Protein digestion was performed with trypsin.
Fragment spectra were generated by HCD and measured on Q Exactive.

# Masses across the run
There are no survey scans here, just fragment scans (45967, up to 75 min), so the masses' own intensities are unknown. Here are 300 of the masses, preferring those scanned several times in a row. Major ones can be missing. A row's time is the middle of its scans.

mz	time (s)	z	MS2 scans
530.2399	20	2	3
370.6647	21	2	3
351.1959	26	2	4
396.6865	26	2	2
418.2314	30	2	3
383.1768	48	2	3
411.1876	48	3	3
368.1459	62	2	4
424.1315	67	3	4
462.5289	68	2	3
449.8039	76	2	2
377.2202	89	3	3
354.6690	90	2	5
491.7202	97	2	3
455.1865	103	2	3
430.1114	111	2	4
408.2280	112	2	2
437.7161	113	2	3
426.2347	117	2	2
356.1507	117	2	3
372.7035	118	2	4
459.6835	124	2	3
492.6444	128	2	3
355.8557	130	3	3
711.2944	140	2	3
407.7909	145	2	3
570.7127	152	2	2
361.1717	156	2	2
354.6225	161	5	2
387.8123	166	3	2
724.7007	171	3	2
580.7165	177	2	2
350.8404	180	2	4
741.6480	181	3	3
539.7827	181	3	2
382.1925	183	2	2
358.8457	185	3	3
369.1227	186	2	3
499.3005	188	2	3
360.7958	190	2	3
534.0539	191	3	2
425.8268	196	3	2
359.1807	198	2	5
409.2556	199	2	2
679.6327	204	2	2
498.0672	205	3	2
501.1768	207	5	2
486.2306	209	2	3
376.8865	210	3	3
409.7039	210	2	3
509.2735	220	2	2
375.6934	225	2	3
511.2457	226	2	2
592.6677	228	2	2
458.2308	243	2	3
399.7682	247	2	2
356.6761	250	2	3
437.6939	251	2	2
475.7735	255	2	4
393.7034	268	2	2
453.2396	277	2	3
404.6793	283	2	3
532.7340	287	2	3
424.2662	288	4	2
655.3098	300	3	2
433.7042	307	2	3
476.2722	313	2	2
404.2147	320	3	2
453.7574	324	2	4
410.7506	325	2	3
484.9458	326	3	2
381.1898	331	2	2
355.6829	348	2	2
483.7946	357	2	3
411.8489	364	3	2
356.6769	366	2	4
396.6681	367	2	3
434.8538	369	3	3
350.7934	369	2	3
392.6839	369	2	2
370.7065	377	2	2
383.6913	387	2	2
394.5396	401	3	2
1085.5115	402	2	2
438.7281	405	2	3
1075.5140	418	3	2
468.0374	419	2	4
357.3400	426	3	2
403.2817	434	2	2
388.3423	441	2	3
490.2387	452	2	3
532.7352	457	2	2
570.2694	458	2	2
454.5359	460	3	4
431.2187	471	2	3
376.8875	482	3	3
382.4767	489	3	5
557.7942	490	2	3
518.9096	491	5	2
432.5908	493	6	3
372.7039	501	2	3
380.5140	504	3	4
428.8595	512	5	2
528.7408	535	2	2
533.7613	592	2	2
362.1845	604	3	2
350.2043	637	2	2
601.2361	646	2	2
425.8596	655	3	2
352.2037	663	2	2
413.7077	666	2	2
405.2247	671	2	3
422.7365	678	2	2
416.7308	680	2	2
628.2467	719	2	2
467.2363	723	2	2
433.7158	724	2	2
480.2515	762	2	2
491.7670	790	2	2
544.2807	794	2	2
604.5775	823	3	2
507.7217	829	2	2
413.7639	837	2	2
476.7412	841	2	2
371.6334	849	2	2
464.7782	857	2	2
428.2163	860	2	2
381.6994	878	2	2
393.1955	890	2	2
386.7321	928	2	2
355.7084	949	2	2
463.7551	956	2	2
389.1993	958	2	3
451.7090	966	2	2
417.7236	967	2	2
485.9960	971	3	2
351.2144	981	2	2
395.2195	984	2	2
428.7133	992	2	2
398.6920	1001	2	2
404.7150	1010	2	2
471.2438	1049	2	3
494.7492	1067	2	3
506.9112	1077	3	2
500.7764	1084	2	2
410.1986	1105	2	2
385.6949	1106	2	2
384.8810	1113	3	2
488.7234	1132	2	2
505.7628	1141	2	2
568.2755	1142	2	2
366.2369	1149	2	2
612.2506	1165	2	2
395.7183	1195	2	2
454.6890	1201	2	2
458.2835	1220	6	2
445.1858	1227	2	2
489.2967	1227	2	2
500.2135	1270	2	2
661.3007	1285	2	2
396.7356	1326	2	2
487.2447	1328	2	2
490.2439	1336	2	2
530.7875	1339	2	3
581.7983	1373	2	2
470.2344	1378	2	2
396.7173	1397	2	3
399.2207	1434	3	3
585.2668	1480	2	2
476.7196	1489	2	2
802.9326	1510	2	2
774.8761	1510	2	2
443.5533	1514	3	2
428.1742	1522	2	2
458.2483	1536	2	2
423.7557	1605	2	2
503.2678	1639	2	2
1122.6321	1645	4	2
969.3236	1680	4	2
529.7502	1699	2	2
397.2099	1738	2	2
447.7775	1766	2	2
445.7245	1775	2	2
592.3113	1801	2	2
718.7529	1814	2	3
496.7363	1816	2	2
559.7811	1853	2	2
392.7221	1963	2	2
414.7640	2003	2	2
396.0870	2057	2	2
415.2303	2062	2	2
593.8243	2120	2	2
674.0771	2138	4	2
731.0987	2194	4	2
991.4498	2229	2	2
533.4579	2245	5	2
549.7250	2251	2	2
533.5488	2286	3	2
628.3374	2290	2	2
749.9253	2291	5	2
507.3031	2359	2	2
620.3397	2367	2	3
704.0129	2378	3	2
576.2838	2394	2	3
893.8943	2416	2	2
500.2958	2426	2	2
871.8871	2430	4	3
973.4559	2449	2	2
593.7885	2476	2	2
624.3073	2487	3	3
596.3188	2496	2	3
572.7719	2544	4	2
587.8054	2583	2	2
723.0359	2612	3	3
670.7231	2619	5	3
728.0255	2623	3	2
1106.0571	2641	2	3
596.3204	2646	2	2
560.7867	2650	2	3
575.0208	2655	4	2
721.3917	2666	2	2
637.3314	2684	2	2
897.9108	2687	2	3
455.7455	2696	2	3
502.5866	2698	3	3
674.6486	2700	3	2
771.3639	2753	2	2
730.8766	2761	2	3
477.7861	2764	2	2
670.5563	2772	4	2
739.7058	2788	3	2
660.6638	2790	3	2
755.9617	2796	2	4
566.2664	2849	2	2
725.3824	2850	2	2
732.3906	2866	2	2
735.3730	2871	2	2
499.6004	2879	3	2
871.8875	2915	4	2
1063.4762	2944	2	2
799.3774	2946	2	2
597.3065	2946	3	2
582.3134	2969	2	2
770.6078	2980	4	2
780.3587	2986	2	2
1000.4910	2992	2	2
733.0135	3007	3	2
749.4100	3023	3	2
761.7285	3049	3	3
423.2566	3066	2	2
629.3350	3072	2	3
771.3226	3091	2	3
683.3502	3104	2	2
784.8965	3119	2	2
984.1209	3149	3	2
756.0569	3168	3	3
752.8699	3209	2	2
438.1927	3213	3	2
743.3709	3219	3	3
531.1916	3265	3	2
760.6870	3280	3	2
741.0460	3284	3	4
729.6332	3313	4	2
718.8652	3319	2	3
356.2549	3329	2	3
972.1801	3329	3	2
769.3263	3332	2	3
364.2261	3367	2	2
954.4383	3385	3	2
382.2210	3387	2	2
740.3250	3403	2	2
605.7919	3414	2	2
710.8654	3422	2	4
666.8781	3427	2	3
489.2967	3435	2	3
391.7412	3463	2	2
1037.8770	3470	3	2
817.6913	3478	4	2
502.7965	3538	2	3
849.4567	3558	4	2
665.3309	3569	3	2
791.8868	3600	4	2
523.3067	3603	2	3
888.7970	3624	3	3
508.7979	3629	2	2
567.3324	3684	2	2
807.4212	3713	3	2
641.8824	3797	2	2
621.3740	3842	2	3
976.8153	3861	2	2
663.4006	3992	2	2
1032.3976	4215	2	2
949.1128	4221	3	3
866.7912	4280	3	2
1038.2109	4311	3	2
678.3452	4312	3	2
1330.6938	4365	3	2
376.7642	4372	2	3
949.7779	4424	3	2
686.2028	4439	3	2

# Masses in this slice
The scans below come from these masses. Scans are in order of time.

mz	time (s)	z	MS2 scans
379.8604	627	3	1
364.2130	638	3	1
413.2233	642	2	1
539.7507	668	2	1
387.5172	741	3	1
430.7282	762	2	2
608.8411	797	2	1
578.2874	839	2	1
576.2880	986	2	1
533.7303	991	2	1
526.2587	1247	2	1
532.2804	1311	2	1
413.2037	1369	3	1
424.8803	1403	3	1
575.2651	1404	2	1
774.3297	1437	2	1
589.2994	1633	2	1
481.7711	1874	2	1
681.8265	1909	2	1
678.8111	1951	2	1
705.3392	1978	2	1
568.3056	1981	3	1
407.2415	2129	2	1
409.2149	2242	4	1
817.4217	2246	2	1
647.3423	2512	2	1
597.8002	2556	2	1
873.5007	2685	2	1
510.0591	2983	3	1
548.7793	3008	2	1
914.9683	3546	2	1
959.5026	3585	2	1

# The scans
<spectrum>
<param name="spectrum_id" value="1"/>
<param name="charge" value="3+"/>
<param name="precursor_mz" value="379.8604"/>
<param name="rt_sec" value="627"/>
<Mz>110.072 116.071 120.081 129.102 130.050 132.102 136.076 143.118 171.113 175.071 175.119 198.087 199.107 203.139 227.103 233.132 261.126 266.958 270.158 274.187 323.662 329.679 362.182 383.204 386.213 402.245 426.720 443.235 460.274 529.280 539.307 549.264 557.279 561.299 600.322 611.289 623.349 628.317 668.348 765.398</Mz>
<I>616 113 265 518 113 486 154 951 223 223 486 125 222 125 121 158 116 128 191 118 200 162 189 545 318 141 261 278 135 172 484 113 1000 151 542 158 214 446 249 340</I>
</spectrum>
Ion assignments: 175.119 y(1), 274.187 y(2), 402.245 y(3), 539.307 y(4), 270.158 y(4) 2+, 668.348 y(5), 765.398 y(6), 383.204 y(6) 2+, 426.720 y(7) 2+, 171.113 b(2), 143.118 a(2), 110.072 immonium H
Rank 1: AVDSPEHQVR
Certainty: 99%

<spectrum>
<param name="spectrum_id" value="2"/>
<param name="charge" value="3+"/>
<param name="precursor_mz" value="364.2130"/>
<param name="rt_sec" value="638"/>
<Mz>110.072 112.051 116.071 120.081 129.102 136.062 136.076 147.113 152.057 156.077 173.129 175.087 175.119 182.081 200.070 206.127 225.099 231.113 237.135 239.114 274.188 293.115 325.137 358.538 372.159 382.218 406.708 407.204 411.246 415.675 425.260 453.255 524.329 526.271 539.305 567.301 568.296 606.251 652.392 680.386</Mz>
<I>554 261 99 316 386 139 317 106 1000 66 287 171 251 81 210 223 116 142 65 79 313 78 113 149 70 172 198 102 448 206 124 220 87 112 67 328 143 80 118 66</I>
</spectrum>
Ion assignments: 175.119 y(1), 274.188 y(2), 411.246 y(3), 206.127 y(3) 2+, 524.329 y(4), 382.218 b(4), 453.255 b(5), 567.301 b(6), 680.386 b(7), 237.135 b(2)-NH3, 425.260 a(5), 539.305 a(6), 652.392 a(7), 358.538 prec-NH3 3+, 110.072 immonium H
Rank 1: RPGAANLHVR
Certainty: 99%

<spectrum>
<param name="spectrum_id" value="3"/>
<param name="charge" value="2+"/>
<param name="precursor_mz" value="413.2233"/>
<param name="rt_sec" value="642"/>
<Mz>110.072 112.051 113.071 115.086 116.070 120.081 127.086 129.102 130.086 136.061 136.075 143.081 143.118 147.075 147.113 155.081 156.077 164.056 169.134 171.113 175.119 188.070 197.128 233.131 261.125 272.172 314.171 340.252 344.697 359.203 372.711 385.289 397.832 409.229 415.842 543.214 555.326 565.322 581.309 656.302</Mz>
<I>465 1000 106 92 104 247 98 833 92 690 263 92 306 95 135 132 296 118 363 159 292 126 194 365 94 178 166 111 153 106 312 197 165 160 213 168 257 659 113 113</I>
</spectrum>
Ion assignments: 175.119 y(1), 272.172 y(2), 409.229 y(3), 565.322 y(5), 261.125 b(2), 197.128 b(2)-CH4SO, 233.131 a(2), 110.072 immonium H
Rank 1: M[Oxidation]IGVHPR
Certainty: 98%

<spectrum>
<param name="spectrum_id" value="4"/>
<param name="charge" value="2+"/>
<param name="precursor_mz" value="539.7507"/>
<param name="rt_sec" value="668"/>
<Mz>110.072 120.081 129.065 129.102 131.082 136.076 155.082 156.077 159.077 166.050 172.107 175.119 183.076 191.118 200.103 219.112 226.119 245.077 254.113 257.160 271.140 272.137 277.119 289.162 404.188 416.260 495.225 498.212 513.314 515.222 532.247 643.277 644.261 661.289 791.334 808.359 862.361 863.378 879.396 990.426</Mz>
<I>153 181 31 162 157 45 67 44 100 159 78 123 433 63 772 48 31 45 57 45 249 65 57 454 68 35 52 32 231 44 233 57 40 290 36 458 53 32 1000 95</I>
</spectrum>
Ion assignments: 175.119 y(1), 289.162 y(2), 404.188 y(3), 532.247 y(4), 661.289 y(5), 808.359 y(6), 879.396 y(7), 200.103 b(2), 271.140 b(3), 272.137 y(2)-NH3, 515.222 y(4)-NH3, 643.277 y(5)-H2O, 644.261 y(5)-NH3, 791.334 y(6)-NH3, 862.361 y(7)-NH3, 990.426 y(8)-NH3, 495.225 y(8)-H2O 2+, 183.076 b(2)-NH3, 254.113 b(3)-NH3, 172.107 a(2), 191.118 internal AF-CO, 219.112 internal AF, 277.119 internal FE, 120.081 immonium F
Rank 1: AQAFEQDNR
Certainty: 99%

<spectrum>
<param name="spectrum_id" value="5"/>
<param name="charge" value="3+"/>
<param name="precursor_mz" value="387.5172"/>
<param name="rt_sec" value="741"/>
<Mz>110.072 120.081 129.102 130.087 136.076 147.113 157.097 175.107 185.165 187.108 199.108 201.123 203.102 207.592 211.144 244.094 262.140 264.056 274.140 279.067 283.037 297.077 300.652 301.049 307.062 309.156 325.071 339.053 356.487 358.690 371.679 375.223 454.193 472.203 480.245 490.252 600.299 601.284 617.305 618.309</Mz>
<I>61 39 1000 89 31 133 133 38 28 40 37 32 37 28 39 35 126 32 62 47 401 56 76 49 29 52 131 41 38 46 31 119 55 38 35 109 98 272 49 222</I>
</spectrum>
Ion assignments: 147.113 y(1), 480.245 y(4), 617.305 y(5), 309.156 y(5) 2+, 358.690 y(6) 2+, 472.203 b(8) 2+, 129.102 y(1)-H2O, 130.087 y(1)-NH3, 201.123 y(2)-NH3, 110.072 immonium H, 120.081 immonium F
Rank 1: NNDTVHDFAK
Certainty: 90%

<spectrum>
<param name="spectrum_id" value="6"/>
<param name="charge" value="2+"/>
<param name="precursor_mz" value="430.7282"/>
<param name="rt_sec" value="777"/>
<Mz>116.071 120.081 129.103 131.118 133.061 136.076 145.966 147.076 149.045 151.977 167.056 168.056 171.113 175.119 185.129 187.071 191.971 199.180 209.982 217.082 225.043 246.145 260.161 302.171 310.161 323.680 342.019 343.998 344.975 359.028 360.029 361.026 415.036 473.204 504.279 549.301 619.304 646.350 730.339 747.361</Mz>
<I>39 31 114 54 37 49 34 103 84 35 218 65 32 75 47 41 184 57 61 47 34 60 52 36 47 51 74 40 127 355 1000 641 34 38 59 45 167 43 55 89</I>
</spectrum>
Ion assignments: 175.119 y(1), 504.279 y(4), 619.304 y(5), 310.161 y(5) 2+, 747.361 y(6), 730.339 y(6)-NH3
Rank 1: IQDLSER
Certainty: 70%

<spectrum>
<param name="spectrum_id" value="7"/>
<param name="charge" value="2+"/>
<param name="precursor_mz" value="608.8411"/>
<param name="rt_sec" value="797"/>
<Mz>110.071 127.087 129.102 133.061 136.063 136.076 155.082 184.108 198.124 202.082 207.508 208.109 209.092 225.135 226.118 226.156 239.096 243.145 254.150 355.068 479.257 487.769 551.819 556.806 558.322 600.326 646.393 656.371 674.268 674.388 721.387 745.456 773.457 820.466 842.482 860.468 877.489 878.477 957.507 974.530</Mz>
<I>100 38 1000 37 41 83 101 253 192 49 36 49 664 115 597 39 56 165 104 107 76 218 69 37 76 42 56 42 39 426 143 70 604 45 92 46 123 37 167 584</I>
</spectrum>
Ion assignments: no assignments
Rank 1: unknown

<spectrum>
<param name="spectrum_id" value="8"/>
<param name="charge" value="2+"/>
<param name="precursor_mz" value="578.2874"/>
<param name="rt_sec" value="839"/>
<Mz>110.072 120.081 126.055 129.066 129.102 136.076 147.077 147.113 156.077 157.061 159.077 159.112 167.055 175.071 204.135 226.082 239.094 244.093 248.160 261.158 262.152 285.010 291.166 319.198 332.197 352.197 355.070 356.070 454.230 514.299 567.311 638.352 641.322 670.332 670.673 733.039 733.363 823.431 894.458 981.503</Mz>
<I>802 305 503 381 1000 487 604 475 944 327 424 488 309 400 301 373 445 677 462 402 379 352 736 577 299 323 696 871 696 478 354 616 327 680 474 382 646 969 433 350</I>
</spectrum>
Ion assignments: 147.113 y(1), 204.135 y(2), 291.166 y(3), 454.230 y(4), 567.311 y(5), 638.352 y(6), 823.431 y(8), 981.503 y(10), 175.071 b(2), 129.102 y(1)-H2O, 157.061 b(2)-H2O, 244.093 b(3)-H2O, 147.077 a(2), 136.076 immonium Y
Rank 1: SSSAGQALYSGK
Certainty: 99%

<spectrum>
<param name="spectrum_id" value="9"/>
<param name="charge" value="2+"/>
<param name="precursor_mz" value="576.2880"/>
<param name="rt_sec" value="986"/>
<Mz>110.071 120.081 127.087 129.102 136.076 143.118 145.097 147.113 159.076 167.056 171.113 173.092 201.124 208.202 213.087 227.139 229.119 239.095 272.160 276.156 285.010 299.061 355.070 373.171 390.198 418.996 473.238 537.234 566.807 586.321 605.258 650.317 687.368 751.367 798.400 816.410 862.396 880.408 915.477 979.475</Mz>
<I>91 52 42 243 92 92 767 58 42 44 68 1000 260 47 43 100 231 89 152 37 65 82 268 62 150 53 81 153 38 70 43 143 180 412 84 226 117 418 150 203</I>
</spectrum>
Ion assignments: 147.113 y(1), 276.156 y(2), 390.198 y(3), 537.234 y(4), 650.317 y(5), 751.367 y(6), 880.408 y(7), 979.475 y(8), 173.092 b(2), 272.160 b(3), 129.102 y(1)-H2O, 373.171 y(3)-NH3, 473.238 y(4)-CH4SO, 586.321 y(5)-CH4SO, 687.368 y(6)-CH4SO, 816.410 y(7)-CH4SO, 862.396 y(7)-H2O, 915.477 y(8)-CH4SO, 145.097 a(2), 143.118 internal AV-CO, 171.113 internal AV, 201.124 internal VE-CO, 229.119 internal VE
Rank 1: TAVETLM[Oxidation]NEK
Certainty: 99%

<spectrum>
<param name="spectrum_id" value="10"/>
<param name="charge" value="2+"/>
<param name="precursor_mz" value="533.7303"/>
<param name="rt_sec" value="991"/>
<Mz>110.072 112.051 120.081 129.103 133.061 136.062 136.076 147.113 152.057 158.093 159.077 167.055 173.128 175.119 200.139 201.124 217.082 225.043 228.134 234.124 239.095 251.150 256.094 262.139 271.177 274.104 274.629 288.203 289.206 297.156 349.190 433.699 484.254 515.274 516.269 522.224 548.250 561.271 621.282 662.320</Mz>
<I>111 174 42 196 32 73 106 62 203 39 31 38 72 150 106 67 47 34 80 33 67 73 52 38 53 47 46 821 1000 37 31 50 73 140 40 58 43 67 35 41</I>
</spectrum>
Ion assignments: no assignments
Rank 1: unidentified

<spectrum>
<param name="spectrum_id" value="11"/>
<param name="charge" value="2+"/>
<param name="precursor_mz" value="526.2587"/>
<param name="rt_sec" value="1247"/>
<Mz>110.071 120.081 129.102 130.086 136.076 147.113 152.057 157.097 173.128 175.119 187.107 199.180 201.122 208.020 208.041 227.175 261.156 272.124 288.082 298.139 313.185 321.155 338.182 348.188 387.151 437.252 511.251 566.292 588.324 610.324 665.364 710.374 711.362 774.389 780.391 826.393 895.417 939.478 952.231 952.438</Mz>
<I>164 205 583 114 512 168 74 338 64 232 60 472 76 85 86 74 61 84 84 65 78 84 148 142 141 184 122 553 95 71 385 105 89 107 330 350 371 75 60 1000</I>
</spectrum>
Ion assignments: 175.119 y(1), 338.182 y(2), 437.252 y(3), 566.292 y(4), 665.364 y(5), 780.391 y(6), 895.417 y(7), 952.438 y(8), 157.097 b(2), 272.124 b(3), 387.151 b(4), 321.155 y(2)-NH3, 129.102 a(2), 288.082 internal GDD, 136.076 immonium Y
Rank 1: VGDDVEVYR
Certainty: 99%

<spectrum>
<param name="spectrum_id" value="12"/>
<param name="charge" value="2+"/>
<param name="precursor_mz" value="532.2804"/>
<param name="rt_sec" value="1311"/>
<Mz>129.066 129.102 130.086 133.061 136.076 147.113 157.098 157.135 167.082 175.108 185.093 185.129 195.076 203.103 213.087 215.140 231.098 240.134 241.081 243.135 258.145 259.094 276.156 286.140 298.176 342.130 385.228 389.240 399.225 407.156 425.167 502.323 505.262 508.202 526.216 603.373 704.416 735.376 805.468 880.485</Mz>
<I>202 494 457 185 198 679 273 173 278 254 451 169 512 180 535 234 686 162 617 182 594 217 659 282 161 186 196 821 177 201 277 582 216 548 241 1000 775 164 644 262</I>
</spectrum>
Ion assignments: 147.113 y(1), 276.156 y(2), 389.240 y(3), 502.323 y(4), 603.373 y(5), 704.416 y(6), 805.468 y(7), 259.094 b(2), 129.102 y(1)-H2O, 130.086 y(1)-NH3, 258.145 y(2)-H2O, 241.081 b(2)-H2O, 342.130 b(3)-H2O, 231.098 a(2), 175.108 internal TT-CO, 185.093 internal TT-H2O, 203.103 internal TT, 215.140 internal TL, 243.135 internal LE
Rank 1: EETTTLLEK
Certainty: 99%

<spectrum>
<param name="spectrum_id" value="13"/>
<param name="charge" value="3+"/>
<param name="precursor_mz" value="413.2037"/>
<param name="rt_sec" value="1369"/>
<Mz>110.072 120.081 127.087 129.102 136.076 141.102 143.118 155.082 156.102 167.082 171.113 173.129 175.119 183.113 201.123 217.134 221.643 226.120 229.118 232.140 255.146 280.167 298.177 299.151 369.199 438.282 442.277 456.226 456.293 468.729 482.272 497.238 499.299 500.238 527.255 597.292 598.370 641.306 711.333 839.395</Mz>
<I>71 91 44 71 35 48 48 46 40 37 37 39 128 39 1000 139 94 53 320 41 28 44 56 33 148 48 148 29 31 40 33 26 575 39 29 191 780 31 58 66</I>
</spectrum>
Ion assignments: no assignments
Rank 1: none found

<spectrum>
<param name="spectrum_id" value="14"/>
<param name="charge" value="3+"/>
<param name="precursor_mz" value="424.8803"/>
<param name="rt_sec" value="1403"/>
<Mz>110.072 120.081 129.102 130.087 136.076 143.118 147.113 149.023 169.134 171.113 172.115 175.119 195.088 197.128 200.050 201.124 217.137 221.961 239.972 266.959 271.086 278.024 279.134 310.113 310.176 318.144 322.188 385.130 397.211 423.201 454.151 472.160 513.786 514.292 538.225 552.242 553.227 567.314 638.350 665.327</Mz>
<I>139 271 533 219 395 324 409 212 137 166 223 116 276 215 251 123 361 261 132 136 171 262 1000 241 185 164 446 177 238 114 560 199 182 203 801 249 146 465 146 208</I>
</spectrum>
Ion assignments: 147.113 y(1), 310.176 y(2), 397.211 y(3), 567.314 y(5), 638.350 y(6), 195.088 b(2), 310.113 b(3), 423.201 b(4), 538.225 b(5), 318.144 b(6) 2+, 129.102 y(1)-H2O, 130.087 y(1)-NH3, 110.072 immonium H, 136.076 immonium Y
Rank 1: GHDIDPAGLSYK
Certainty: 99%

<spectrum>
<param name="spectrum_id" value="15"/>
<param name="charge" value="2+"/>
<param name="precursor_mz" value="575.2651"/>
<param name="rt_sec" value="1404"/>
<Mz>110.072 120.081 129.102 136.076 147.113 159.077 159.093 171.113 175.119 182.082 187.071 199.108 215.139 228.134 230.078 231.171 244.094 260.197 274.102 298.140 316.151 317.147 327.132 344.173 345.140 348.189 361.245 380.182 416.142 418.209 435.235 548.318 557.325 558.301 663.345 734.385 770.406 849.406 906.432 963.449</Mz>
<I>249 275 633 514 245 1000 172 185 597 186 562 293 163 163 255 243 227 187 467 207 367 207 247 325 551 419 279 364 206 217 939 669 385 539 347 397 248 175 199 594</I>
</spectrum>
Ion assignments: 175.119 y(1), 435.235 y(3), 548.318 y(4), 663.345 y(5), 734.385 y(6), 849.406 y(7), 906.432 y(8), 963.449 y(9), 187.071 b(2), 244.094 b(3), 416.142 b(5), 418.209 y(3)-NH3, 159.077 a(2), 230.078 internal GGD, 136.076 immonium Y
Rank 1: DAGGDADIPYR
Certainty: 99%

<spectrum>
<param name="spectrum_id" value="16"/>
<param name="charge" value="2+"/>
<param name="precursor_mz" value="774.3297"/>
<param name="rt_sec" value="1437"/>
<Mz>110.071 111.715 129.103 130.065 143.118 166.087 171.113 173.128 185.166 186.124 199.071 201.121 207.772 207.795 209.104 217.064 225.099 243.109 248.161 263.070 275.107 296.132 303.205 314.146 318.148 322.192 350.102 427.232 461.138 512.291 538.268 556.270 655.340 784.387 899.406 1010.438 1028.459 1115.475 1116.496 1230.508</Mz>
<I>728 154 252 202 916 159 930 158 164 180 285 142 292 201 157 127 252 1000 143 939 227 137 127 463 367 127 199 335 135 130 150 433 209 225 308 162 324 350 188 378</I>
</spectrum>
Ion assignments: 243.109 y(2), 314.146 y(3), 427.232 y(4), 556.270 y(5), 655.340 y(6), 784.387 y(7), 899.406 y(8), 1028.459 y(9), 1115.475 y(10), 1230.508 y(11), 171.113 b(2), 318.148 b(3), 225.099 y(2)-H2O, 296.132 y(3)-H2O, 538.268 y(5)-H2O, 1010.438 y(9)-H2O, 143.118 a(2), 209.104 internal AH, 263.070 internal M[Oxidation]D, 350.102 internal M[Oxidation]DS, 110.071 immonium H
Rank 1: AVM[Oxidation]DSEDEVELAHS
Certainty: 99%

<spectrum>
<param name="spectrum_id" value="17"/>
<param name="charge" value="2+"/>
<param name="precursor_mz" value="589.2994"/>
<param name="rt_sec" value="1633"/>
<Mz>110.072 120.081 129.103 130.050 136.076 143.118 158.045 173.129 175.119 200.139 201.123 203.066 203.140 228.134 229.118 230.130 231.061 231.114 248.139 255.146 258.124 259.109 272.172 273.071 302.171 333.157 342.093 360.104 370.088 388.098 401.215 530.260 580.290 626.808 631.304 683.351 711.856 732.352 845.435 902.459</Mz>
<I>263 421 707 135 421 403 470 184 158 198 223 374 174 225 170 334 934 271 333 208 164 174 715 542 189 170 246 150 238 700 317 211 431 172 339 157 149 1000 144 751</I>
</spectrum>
Ion assignments: 175.119 y(1), 272.172 y(2), 401.215 y(3), 530.260 y(4), 631.304 y(5), 732.352 y(6), 845.435 y(7), 902.459 y(8), 333.157 b(3), 255.146 y(2)-NH3, 258.124 b(2)-H2O, 259.109 b(2)-NH3, 248.139 a(2), 580.290 prec-H2O 2+, 120.081 immonium F
Rank 1: QFGITTEEPR
Certainty: 99%

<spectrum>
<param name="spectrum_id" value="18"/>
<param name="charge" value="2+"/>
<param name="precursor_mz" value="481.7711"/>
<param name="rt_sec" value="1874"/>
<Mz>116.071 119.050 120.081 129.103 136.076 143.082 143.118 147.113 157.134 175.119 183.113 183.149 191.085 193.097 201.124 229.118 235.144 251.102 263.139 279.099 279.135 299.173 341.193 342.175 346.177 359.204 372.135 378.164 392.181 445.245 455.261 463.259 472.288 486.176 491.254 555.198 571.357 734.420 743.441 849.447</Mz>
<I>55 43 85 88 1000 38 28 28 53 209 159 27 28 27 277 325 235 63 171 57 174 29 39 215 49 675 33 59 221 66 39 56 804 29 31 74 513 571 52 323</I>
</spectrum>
Ion assignments: 175.119 y(1), 359.204 y(3), 472.288 y(4), 571.357 y(5), 734.420 y(6), 849.447 y(7), 229.118 b(2), 392.181 b(3), 491.254 b(4), 341.193 y(3)-H2O, 342.175 y(3)-NH3, 455.261 y(4)-NH3, 201.124 a(2), 463.259 a(4), 235.144 internal YV-CO, 251.102 internal DY-CO, 263.139 internal YV, 279.099 internal DY, 378.164 internal DYV, 136.076 immonium Y
Rank 1: LDYVIPSR
Certainty: 99%

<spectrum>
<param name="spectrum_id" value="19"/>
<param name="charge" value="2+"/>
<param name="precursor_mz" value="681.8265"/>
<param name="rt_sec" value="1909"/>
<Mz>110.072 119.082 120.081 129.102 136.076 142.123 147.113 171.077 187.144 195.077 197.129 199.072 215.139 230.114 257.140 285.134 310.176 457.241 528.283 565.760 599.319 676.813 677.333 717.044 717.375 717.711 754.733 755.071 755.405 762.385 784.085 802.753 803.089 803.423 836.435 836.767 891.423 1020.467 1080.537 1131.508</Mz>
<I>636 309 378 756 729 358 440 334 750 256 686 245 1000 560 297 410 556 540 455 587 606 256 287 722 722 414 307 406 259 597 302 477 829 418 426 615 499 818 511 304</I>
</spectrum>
Ion assignments: no assignments
Rank 1: no reliable match

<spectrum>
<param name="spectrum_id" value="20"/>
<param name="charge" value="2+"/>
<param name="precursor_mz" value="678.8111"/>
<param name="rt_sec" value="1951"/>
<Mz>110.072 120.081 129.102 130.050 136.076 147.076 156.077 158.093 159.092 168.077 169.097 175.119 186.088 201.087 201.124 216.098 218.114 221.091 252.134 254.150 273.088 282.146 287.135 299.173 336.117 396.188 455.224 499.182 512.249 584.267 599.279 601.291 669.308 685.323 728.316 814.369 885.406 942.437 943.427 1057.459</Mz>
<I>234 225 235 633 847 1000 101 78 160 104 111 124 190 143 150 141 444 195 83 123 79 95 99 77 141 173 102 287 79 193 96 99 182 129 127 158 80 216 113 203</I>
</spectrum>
Ion assignments: 175.119 y(1), 685.323 y(5), 814.369 y(6), 885.406 y(7), 942.437 y(8), 1057.459 y(9), 186.088 b(2), 299.173 b(3), 168.077 b(2)-H2O, 282.146 b(3)-NH3, 396.188 b(4)-H2O, 158.093 a(2), 669.308 prec-H2O 2+, 120.081 immonium F, 136.076 immonium Y
Rank 1: QGIDGAEYEFAR isolated at M+1
Certainty: 90%

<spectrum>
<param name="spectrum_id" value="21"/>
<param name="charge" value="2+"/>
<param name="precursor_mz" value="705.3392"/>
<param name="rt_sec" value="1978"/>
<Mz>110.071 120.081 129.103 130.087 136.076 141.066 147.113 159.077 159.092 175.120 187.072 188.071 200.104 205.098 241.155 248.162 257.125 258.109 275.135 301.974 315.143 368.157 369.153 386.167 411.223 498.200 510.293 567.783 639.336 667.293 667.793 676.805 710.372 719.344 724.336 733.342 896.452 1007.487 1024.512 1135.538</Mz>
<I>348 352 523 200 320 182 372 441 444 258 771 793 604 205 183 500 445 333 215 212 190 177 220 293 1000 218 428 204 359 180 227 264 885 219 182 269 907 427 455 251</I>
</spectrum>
Ion assignments: 147.113 y(1), 248.162 y(2), 411.223 y(3), 510.293 y(4), 639.336 y(5), 710.372 y(6), 896.452 y(7), 1024.512 y(8), 187.072 b(2), 258.109 b(3), 386.167 b(4), 129.103 y(1)-H2O, 130.087 y(1)-NH3, 1007.487 y(8)-NH3, 1135.538 y(9)-NH3, 567.783 y(9)-H2O 2+, 368.157 b(4)-H2O, 159.077 a(2), 200.104 internal AQ, 257.125 internal QQ, 136.076 immonium Y, 159.092 immonium W
Rank 1: ADAQQWAEVYTK
Certainty: 99%

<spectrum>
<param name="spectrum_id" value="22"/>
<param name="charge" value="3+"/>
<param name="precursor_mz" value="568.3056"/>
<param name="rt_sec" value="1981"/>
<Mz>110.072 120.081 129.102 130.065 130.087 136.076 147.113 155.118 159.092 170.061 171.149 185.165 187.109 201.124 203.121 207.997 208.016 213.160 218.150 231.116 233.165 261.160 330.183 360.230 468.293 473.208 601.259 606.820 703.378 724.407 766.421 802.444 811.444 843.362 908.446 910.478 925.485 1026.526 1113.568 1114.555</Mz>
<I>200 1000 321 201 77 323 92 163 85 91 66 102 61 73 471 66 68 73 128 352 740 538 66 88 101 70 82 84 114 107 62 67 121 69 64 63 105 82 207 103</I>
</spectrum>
Ion assignments: 147.113 y(1), 218.150 y(2), 468.293 y(4), 724.407 y(7), 811.444 y(8), 925.485 y(9), 1026.526 y(10), 1113.568 y(11), 606.820 y(12) 2+, 261.160 b(2), 360.230 b(3), 129.102 y(1)-H2O, 130.087 y(1)-NH3, 201.124 y(2)-NH3, 233.165 a(2), 185.165 internal LV-CO, 187.109 internal VS, 203.121 internal VM-CO, 213.160 internal LV, 231.116 internal VM, 330.183 internal VMV, 110.072 immonium H, 120.081 immonium F
Rank 1: FLVMVSTNSGAQHIAK
Certainty: 99%

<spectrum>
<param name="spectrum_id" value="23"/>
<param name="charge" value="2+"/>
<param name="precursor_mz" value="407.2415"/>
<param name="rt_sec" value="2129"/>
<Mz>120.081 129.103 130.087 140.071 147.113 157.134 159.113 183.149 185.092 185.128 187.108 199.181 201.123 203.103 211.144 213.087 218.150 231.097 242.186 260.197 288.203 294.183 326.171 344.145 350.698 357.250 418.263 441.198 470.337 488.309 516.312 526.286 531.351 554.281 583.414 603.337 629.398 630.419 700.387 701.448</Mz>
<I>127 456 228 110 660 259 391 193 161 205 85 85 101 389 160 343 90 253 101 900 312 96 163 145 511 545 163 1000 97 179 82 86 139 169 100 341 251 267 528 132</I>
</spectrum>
Ion assignments: 147.113 y(1), 260.197 y(2), 488.309 y(4), 603.337 y(5), 700.387 y(6), 350.698 y(6) 2+, 211.144 b(2), 326.171 b(3), 554.281 b(5), 129.103 y(1)-H2O, 130.087 y(1)-NH3, 242.186 y(2)-H2O, 183.149 a(2), 526.286 a(5), 344.145 internal DLD, 441.198 internal PDLD
Rank 1: LPDLDIK
Certainty: 98%

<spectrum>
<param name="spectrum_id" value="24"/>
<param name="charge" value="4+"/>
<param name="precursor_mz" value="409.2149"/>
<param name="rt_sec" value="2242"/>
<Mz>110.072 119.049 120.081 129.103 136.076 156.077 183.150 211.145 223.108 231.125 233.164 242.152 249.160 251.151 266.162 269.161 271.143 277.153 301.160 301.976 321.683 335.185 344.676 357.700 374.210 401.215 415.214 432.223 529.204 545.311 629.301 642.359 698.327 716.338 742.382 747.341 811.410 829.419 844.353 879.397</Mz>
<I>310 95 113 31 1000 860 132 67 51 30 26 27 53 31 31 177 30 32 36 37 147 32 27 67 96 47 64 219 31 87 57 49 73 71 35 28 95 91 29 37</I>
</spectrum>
Ion assignments: 156.077 y(1), 269.161 y(2), 432.223 y(3), 545.311 y(4), 642.359 y(5), 321.683 y(5) 2+, 266.162 b(2), 629.301 b(5), 742.382 b(6), 829.419 b(7), 415.214 b(7) 2+, 251.151 y(2)-H2O, 335.185 b(3)-H2O, 811.410 b(7)-H2O, 183.150 internal PI-CO, 211.145 internal PI, 249.160 internal IY-CO, 277.153 internal IY, 110.072 immonium H, 120.081 immonium F, 136.076 immonium Y
Rank 1: KHSEFISYPIYLH
Certainty: 99%

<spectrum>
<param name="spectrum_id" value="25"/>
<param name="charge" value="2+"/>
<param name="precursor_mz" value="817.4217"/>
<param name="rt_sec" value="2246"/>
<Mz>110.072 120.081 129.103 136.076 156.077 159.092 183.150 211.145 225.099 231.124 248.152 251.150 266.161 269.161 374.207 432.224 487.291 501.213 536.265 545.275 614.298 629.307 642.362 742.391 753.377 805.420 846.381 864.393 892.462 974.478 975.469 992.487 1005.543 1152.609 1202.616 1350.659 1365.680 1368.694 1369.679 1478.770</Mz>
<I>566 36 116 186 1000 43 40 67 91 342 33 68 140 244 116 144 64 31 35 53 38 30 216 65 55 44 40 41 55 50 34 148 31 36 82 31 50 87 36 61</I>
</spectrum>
The same neutral mass as scan 24, at another charge and at about the same time. Recurring here: scan 24's b(2), b(5), b(6), y(1), y(2), y(3) and y(5).
Ion assignments: 156.077 y(1), 269.161 y(2), 432.224 y(3), 642.362 y(5), 805.420 y(6), 892.462 y(7), 1005.543 y(8), 1152.609 y(9), 1368.694 y(11), 753.377 y(12) 2+, 266.161 b(2), 629.307 b(5), 742.391 b(6), 992.487 b(8), 545.275 b(9) 2+, 1202.616 b(10), 1365.680 b(11), 1478.770 b(12), 251.150 y(2)-H2O, 248.152 b(2)-H2O, 974.478 b(8)-H2O, 975.469 b(8)-NH3, 536.265 b(9)-H2O 2+, 183.150 internal PI-CO, 211.145 internal PI, 225.099 internal HS, 374.207 internal YPI, 487.291 internal PIYL, 501.213 internal HSEF, 110.072 immonium H, 120.081 immonium F, 136.076 immonium Y
Rank 1: KHSEFISYPIYLH
Certainty: 99%

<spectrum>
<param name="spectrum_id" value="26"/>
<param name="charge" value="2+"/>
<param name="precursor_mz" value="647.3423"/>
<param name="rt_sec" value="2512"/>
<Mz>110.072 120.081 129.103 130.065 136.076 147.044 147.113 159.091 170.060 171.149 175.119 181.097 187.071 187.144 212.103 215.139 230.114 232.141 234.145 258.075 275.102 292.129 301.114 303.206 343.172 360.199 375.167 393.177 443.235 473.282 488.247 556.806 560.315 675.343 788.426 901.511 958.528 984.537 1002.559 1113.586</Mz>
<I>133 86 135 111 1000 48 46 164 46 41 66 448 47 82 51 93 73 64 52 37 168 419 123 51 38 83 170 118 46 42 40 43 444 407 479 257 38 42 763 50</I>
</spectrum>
Ion assignments: 175.119 y(1), 232.141 y(2), 360.199 y(3), 473.282 y(4), 560.315 y(5), 675.343 y(6), 788.426 y(7), 901.511 y(8), 1002.559 y(9), 292.129 b(2), 393.177 b(3), 343.172 y(3)-NH3, 1113.586 y(10)-NH3, 556.806 y(10)-H2O 2+, 275.102 b(2)-NH3, 375.167 b(3)-H2O, 488.247 b(4)-H2O, 187.144 internal TL-CO, 212.103 internal QT-H2O, 215.139 internal TL, 230.114 internal QT, 136.076 immonium Y
Rank 1: YQTLLDSIQGR
Certainty: 99%

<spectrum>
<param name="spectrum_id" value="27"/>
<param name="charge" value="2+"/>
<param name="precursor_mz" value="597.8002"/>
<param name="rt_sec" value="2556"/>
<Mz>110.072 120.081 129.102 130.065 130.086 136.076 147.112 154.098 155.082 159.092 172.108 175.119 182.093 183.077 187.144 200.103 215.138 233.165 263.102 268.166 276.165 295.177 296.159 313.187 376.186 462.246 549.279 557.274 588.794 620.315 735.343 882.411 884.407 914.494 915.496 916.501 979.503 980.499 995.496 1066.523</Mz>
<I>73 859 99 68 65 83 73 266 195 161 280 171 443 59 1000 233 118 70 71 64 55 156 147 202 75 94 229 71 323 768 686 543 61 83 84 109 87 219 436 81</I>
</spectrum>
Ion assignments: 175.119 y(1), 276.165 y(2), 462.246 y(3), 549.279 y(4), 620.315 y(5), 735.343 y(6), 882.411 y(7), 995.496 y(8), 1066.523 y(9), 200.103 b(2), 313.187 b(3), 182.093 b(2)-H2O, 183.077 b(2)-NH3, 295.177 b(3)-H2O, 296.159 b(3)-NH3, 557.274 b(5)-H2O, 172.108 a(2), 588.794 prec-H2O 2+, 263.102 internal FD, 376.186 internal LFD, 120.081 immonium F, 159.092 immonium W
Rank 1: QALFDASWTR
Certainty: 99%

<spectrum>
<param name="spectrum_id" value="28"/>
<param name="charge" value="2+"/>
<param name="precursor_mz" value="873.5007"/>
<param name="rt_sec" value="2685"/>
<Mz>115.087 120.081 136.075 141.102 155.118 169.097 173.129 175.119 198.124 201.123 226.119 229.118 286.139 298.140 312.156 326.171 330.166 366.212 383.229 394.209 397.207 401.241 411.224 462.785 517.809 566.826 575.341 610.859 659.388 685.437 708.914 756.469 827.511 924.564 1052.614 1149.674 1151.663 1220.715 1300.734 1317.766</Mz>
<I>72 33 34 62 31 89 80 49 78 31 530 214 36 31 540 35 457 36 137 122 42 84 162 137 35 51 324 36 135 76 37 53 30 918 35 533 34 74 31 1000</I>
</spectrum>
Ion assignments: 175.119 y(1), 685.437 y(6), 756.469 y(7), 827.511 y(8), 924.564 y(9), 462.785 y(9) 2+, 1052.614 y(10), 1149.674 y(11), 575.341 y(11) 2+, 1220.715 y(12), 610.859 y(12) 2+, 1317.766 y(13), 659.388 y(13) 2+, 708.914 y(14) 2+, 229.118 b(2), 330.166 b(3), 566.826 y(11)-NH3 2+, 1300.734 y(13)-NH3, 312.156 b(3)-H2O, 411.224 b(4)-H2O, 201.123 a(2), 141.102 internal PA-CO, 169.097 internal PA, 198.124 internal PQ-CO, 226.119 internal PQ, 394.209 internal PAPQ
Rank 1: LDTVPAPQPAAGQLVLR
Certainty: 99%

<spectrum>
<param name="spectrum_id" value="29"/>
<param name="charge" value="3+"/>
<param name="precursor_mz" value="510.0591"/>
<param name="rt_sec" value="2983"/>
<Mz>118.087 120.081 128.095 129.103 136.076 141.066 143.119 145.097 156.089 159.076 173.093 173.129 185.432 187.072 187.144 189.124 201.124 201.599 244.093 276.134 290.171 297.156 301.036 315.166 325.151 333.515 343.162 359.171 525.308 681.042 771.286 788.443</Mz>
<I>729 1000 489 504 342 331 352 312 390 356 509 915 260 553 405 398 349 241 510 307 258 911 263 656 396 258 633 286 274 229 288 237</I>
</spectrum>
Ion assignments: no assignments
Rank 1: no reliable match

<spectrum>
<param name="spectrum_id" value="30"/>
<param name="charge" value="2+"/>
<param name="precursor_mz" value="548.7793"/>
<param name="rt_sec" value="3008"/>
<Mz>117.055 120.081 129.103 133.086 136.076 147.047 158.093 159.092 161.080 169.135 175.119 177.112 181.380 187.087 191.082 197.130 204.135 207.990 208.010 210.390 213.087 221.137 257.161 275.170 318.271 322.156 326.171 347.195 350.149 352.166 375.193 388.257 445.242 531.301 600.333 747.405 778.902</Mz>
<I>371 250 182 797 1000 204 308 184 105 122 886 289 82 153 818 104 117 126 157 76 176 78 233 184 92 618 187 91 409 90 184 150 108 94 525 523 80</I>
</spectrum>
Ion assignments: 204.135 y(2), 275.170 y(3), 388.257 y(4), 600.333 y(6), 747.405 y(7), 350.149 b(2), 129.103 y(1)-H2O, 257.161 y(3)-H2O, 322.156 a(2), 326.171 internal PDI, 120.081 immonium F, 136.076 immonium Y, 159.092 immonium W
Rank 1: YWFPDIAGK
Certainty: 99%

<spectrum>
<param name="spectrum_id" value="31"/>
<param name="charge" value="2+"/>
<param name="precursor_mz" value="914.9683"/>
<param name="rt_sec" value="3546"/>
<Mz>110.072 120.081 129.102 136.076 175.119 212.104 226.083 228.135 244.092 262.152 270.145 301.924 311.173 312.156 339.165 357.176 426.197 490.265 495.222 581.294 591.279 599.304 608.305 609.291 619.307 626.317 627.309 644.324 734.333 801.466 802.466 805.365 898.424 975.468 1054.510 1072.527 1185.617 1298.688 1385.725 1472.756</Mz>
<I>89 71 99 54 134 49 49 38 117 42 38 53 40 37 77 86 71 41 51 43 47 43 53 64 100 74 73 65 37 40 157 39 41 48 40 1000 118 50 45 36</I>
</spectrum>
Ion assignments: 175.119 y(1), 490.265 y(4), 619.307 y(5), 734.333 y(6), 805.365 y(7), 975.468 y(9), 1072.527 y(10), 1185.617 y(11), 1298.688 y(12), 1385.725 y(13), 1472.756 y(14), 244.092 b(2), 357.176 b(3), 644.324 b(6), 1054.510 y(10)-H2O, 226.083 b(2)-H2O, 339.165 b(3)-H2O, 426.197 b(4)-H2O, 626.317 b(6)-H2O, 627.309 b(6)-NH3, 228.135 internal NL
Rank 1: ENLSSLIPGLADETVDR
Certainty: 99%

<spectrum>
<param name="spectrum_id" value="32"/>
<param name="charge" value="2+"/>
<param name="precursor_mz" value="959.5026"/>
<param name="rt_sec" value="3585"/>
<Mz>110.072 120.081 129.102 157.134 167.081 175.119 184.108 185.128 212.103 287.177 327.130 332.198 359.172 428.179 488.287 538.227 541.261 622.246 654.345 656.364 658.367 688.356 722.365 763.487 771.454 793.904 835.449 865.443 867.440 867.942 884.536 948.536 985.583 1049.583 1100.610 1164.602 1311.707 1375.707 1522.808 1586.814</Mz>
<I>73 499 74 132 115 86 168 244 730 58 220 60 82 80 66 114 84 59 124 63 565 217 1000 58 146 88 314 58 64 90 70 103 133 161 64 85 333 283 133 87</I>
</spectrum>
Ion assignments: 175.119 y(1), 722.365 y(6), 835.449 y(7), 948.536 y(8), 1049.583 y(9), 1164.602 y(10), 1375.707 y(12), 688.356 y(12) 2+, 1586.814 y(14), 793.904 y(14) 2+, 867.440 y(15) 2+, 185.128 b(2), 332.198 b(3), 658.367 y(6)-CH4SO, 771.454 y(7)-CH4SO, 884.536 y(8)-CH4SO, 985.583 y(9)-CH4SO, 1100.610 y(10)-CH4SO, 1311.707 y(12)-CH4SO, 1522.808 y(14)-CH4SO, 157.134 a(2), 184.108 internal PN-CO, 212.103 internal PN, 327.130 internal PND, 359.172 internal FPN, 428.179 internal PNDT, 538.227 internal PNPND, 541.261 internal PNDTL, 654.345 internal PNDTLL, 120.081 immonium F, 867.942 y(15) 2+ iso1
Rank 1: ALFPNPNDTLLPGM[Oxidation]FVR
Certainty: 98%

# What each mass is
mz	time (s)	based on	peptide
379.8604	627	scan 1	AVDSPEHQVR
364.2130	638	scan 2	RPGAANLHVR
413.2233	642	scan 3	M[Oxidation]IGVHPR
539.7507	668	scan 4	AQAFEQDNR
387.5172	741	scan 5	NNDTVHDFAK
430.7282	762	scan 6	IQDLSER (uncertain)
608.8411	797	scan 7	unknown
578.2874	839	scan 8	SSSAGQALYSGK
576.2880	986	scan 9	TAVETLM[Oxidation]NEK
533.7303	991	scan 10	unknown
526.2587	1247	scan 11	VGDDVEVYR
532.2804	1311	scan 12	EETTTLLEK
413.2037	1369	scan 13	unknown
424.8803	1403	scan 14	GHDIDPAGLSYK
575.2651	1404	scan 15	DAGGDADIPYR
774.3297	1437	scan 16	AVM[Oxidation]DSEDEVELAHS
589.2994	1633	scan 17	QFGITTEEPR
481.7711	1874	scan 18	LDYVIPSR
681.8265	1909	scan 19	unknown
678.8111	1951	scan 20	QGIDGAEYEFAR isolated at M+1
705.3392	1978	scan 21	ADAQQWAEVYTK
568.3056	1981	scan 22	FLVMVSTNSGAQHIAK
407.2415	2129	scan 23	LPDLDIK
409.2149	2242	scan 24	KHSEFISYPIYLH
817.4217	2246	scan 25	KHSEFISYPIYLH
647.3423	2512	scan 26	YQTLLDSIQGR
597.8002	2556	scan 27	QALFDASWTR
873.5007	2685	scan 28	LDTVPAPQPAAGQLVLR
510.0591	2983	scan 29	unknown
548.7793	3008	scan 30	YWFPDIAGK
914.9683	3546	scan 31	ENLSSLIPGLADETVDR
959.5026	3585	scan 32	ALFPNPNDTLLPGM[Oxidation]FVR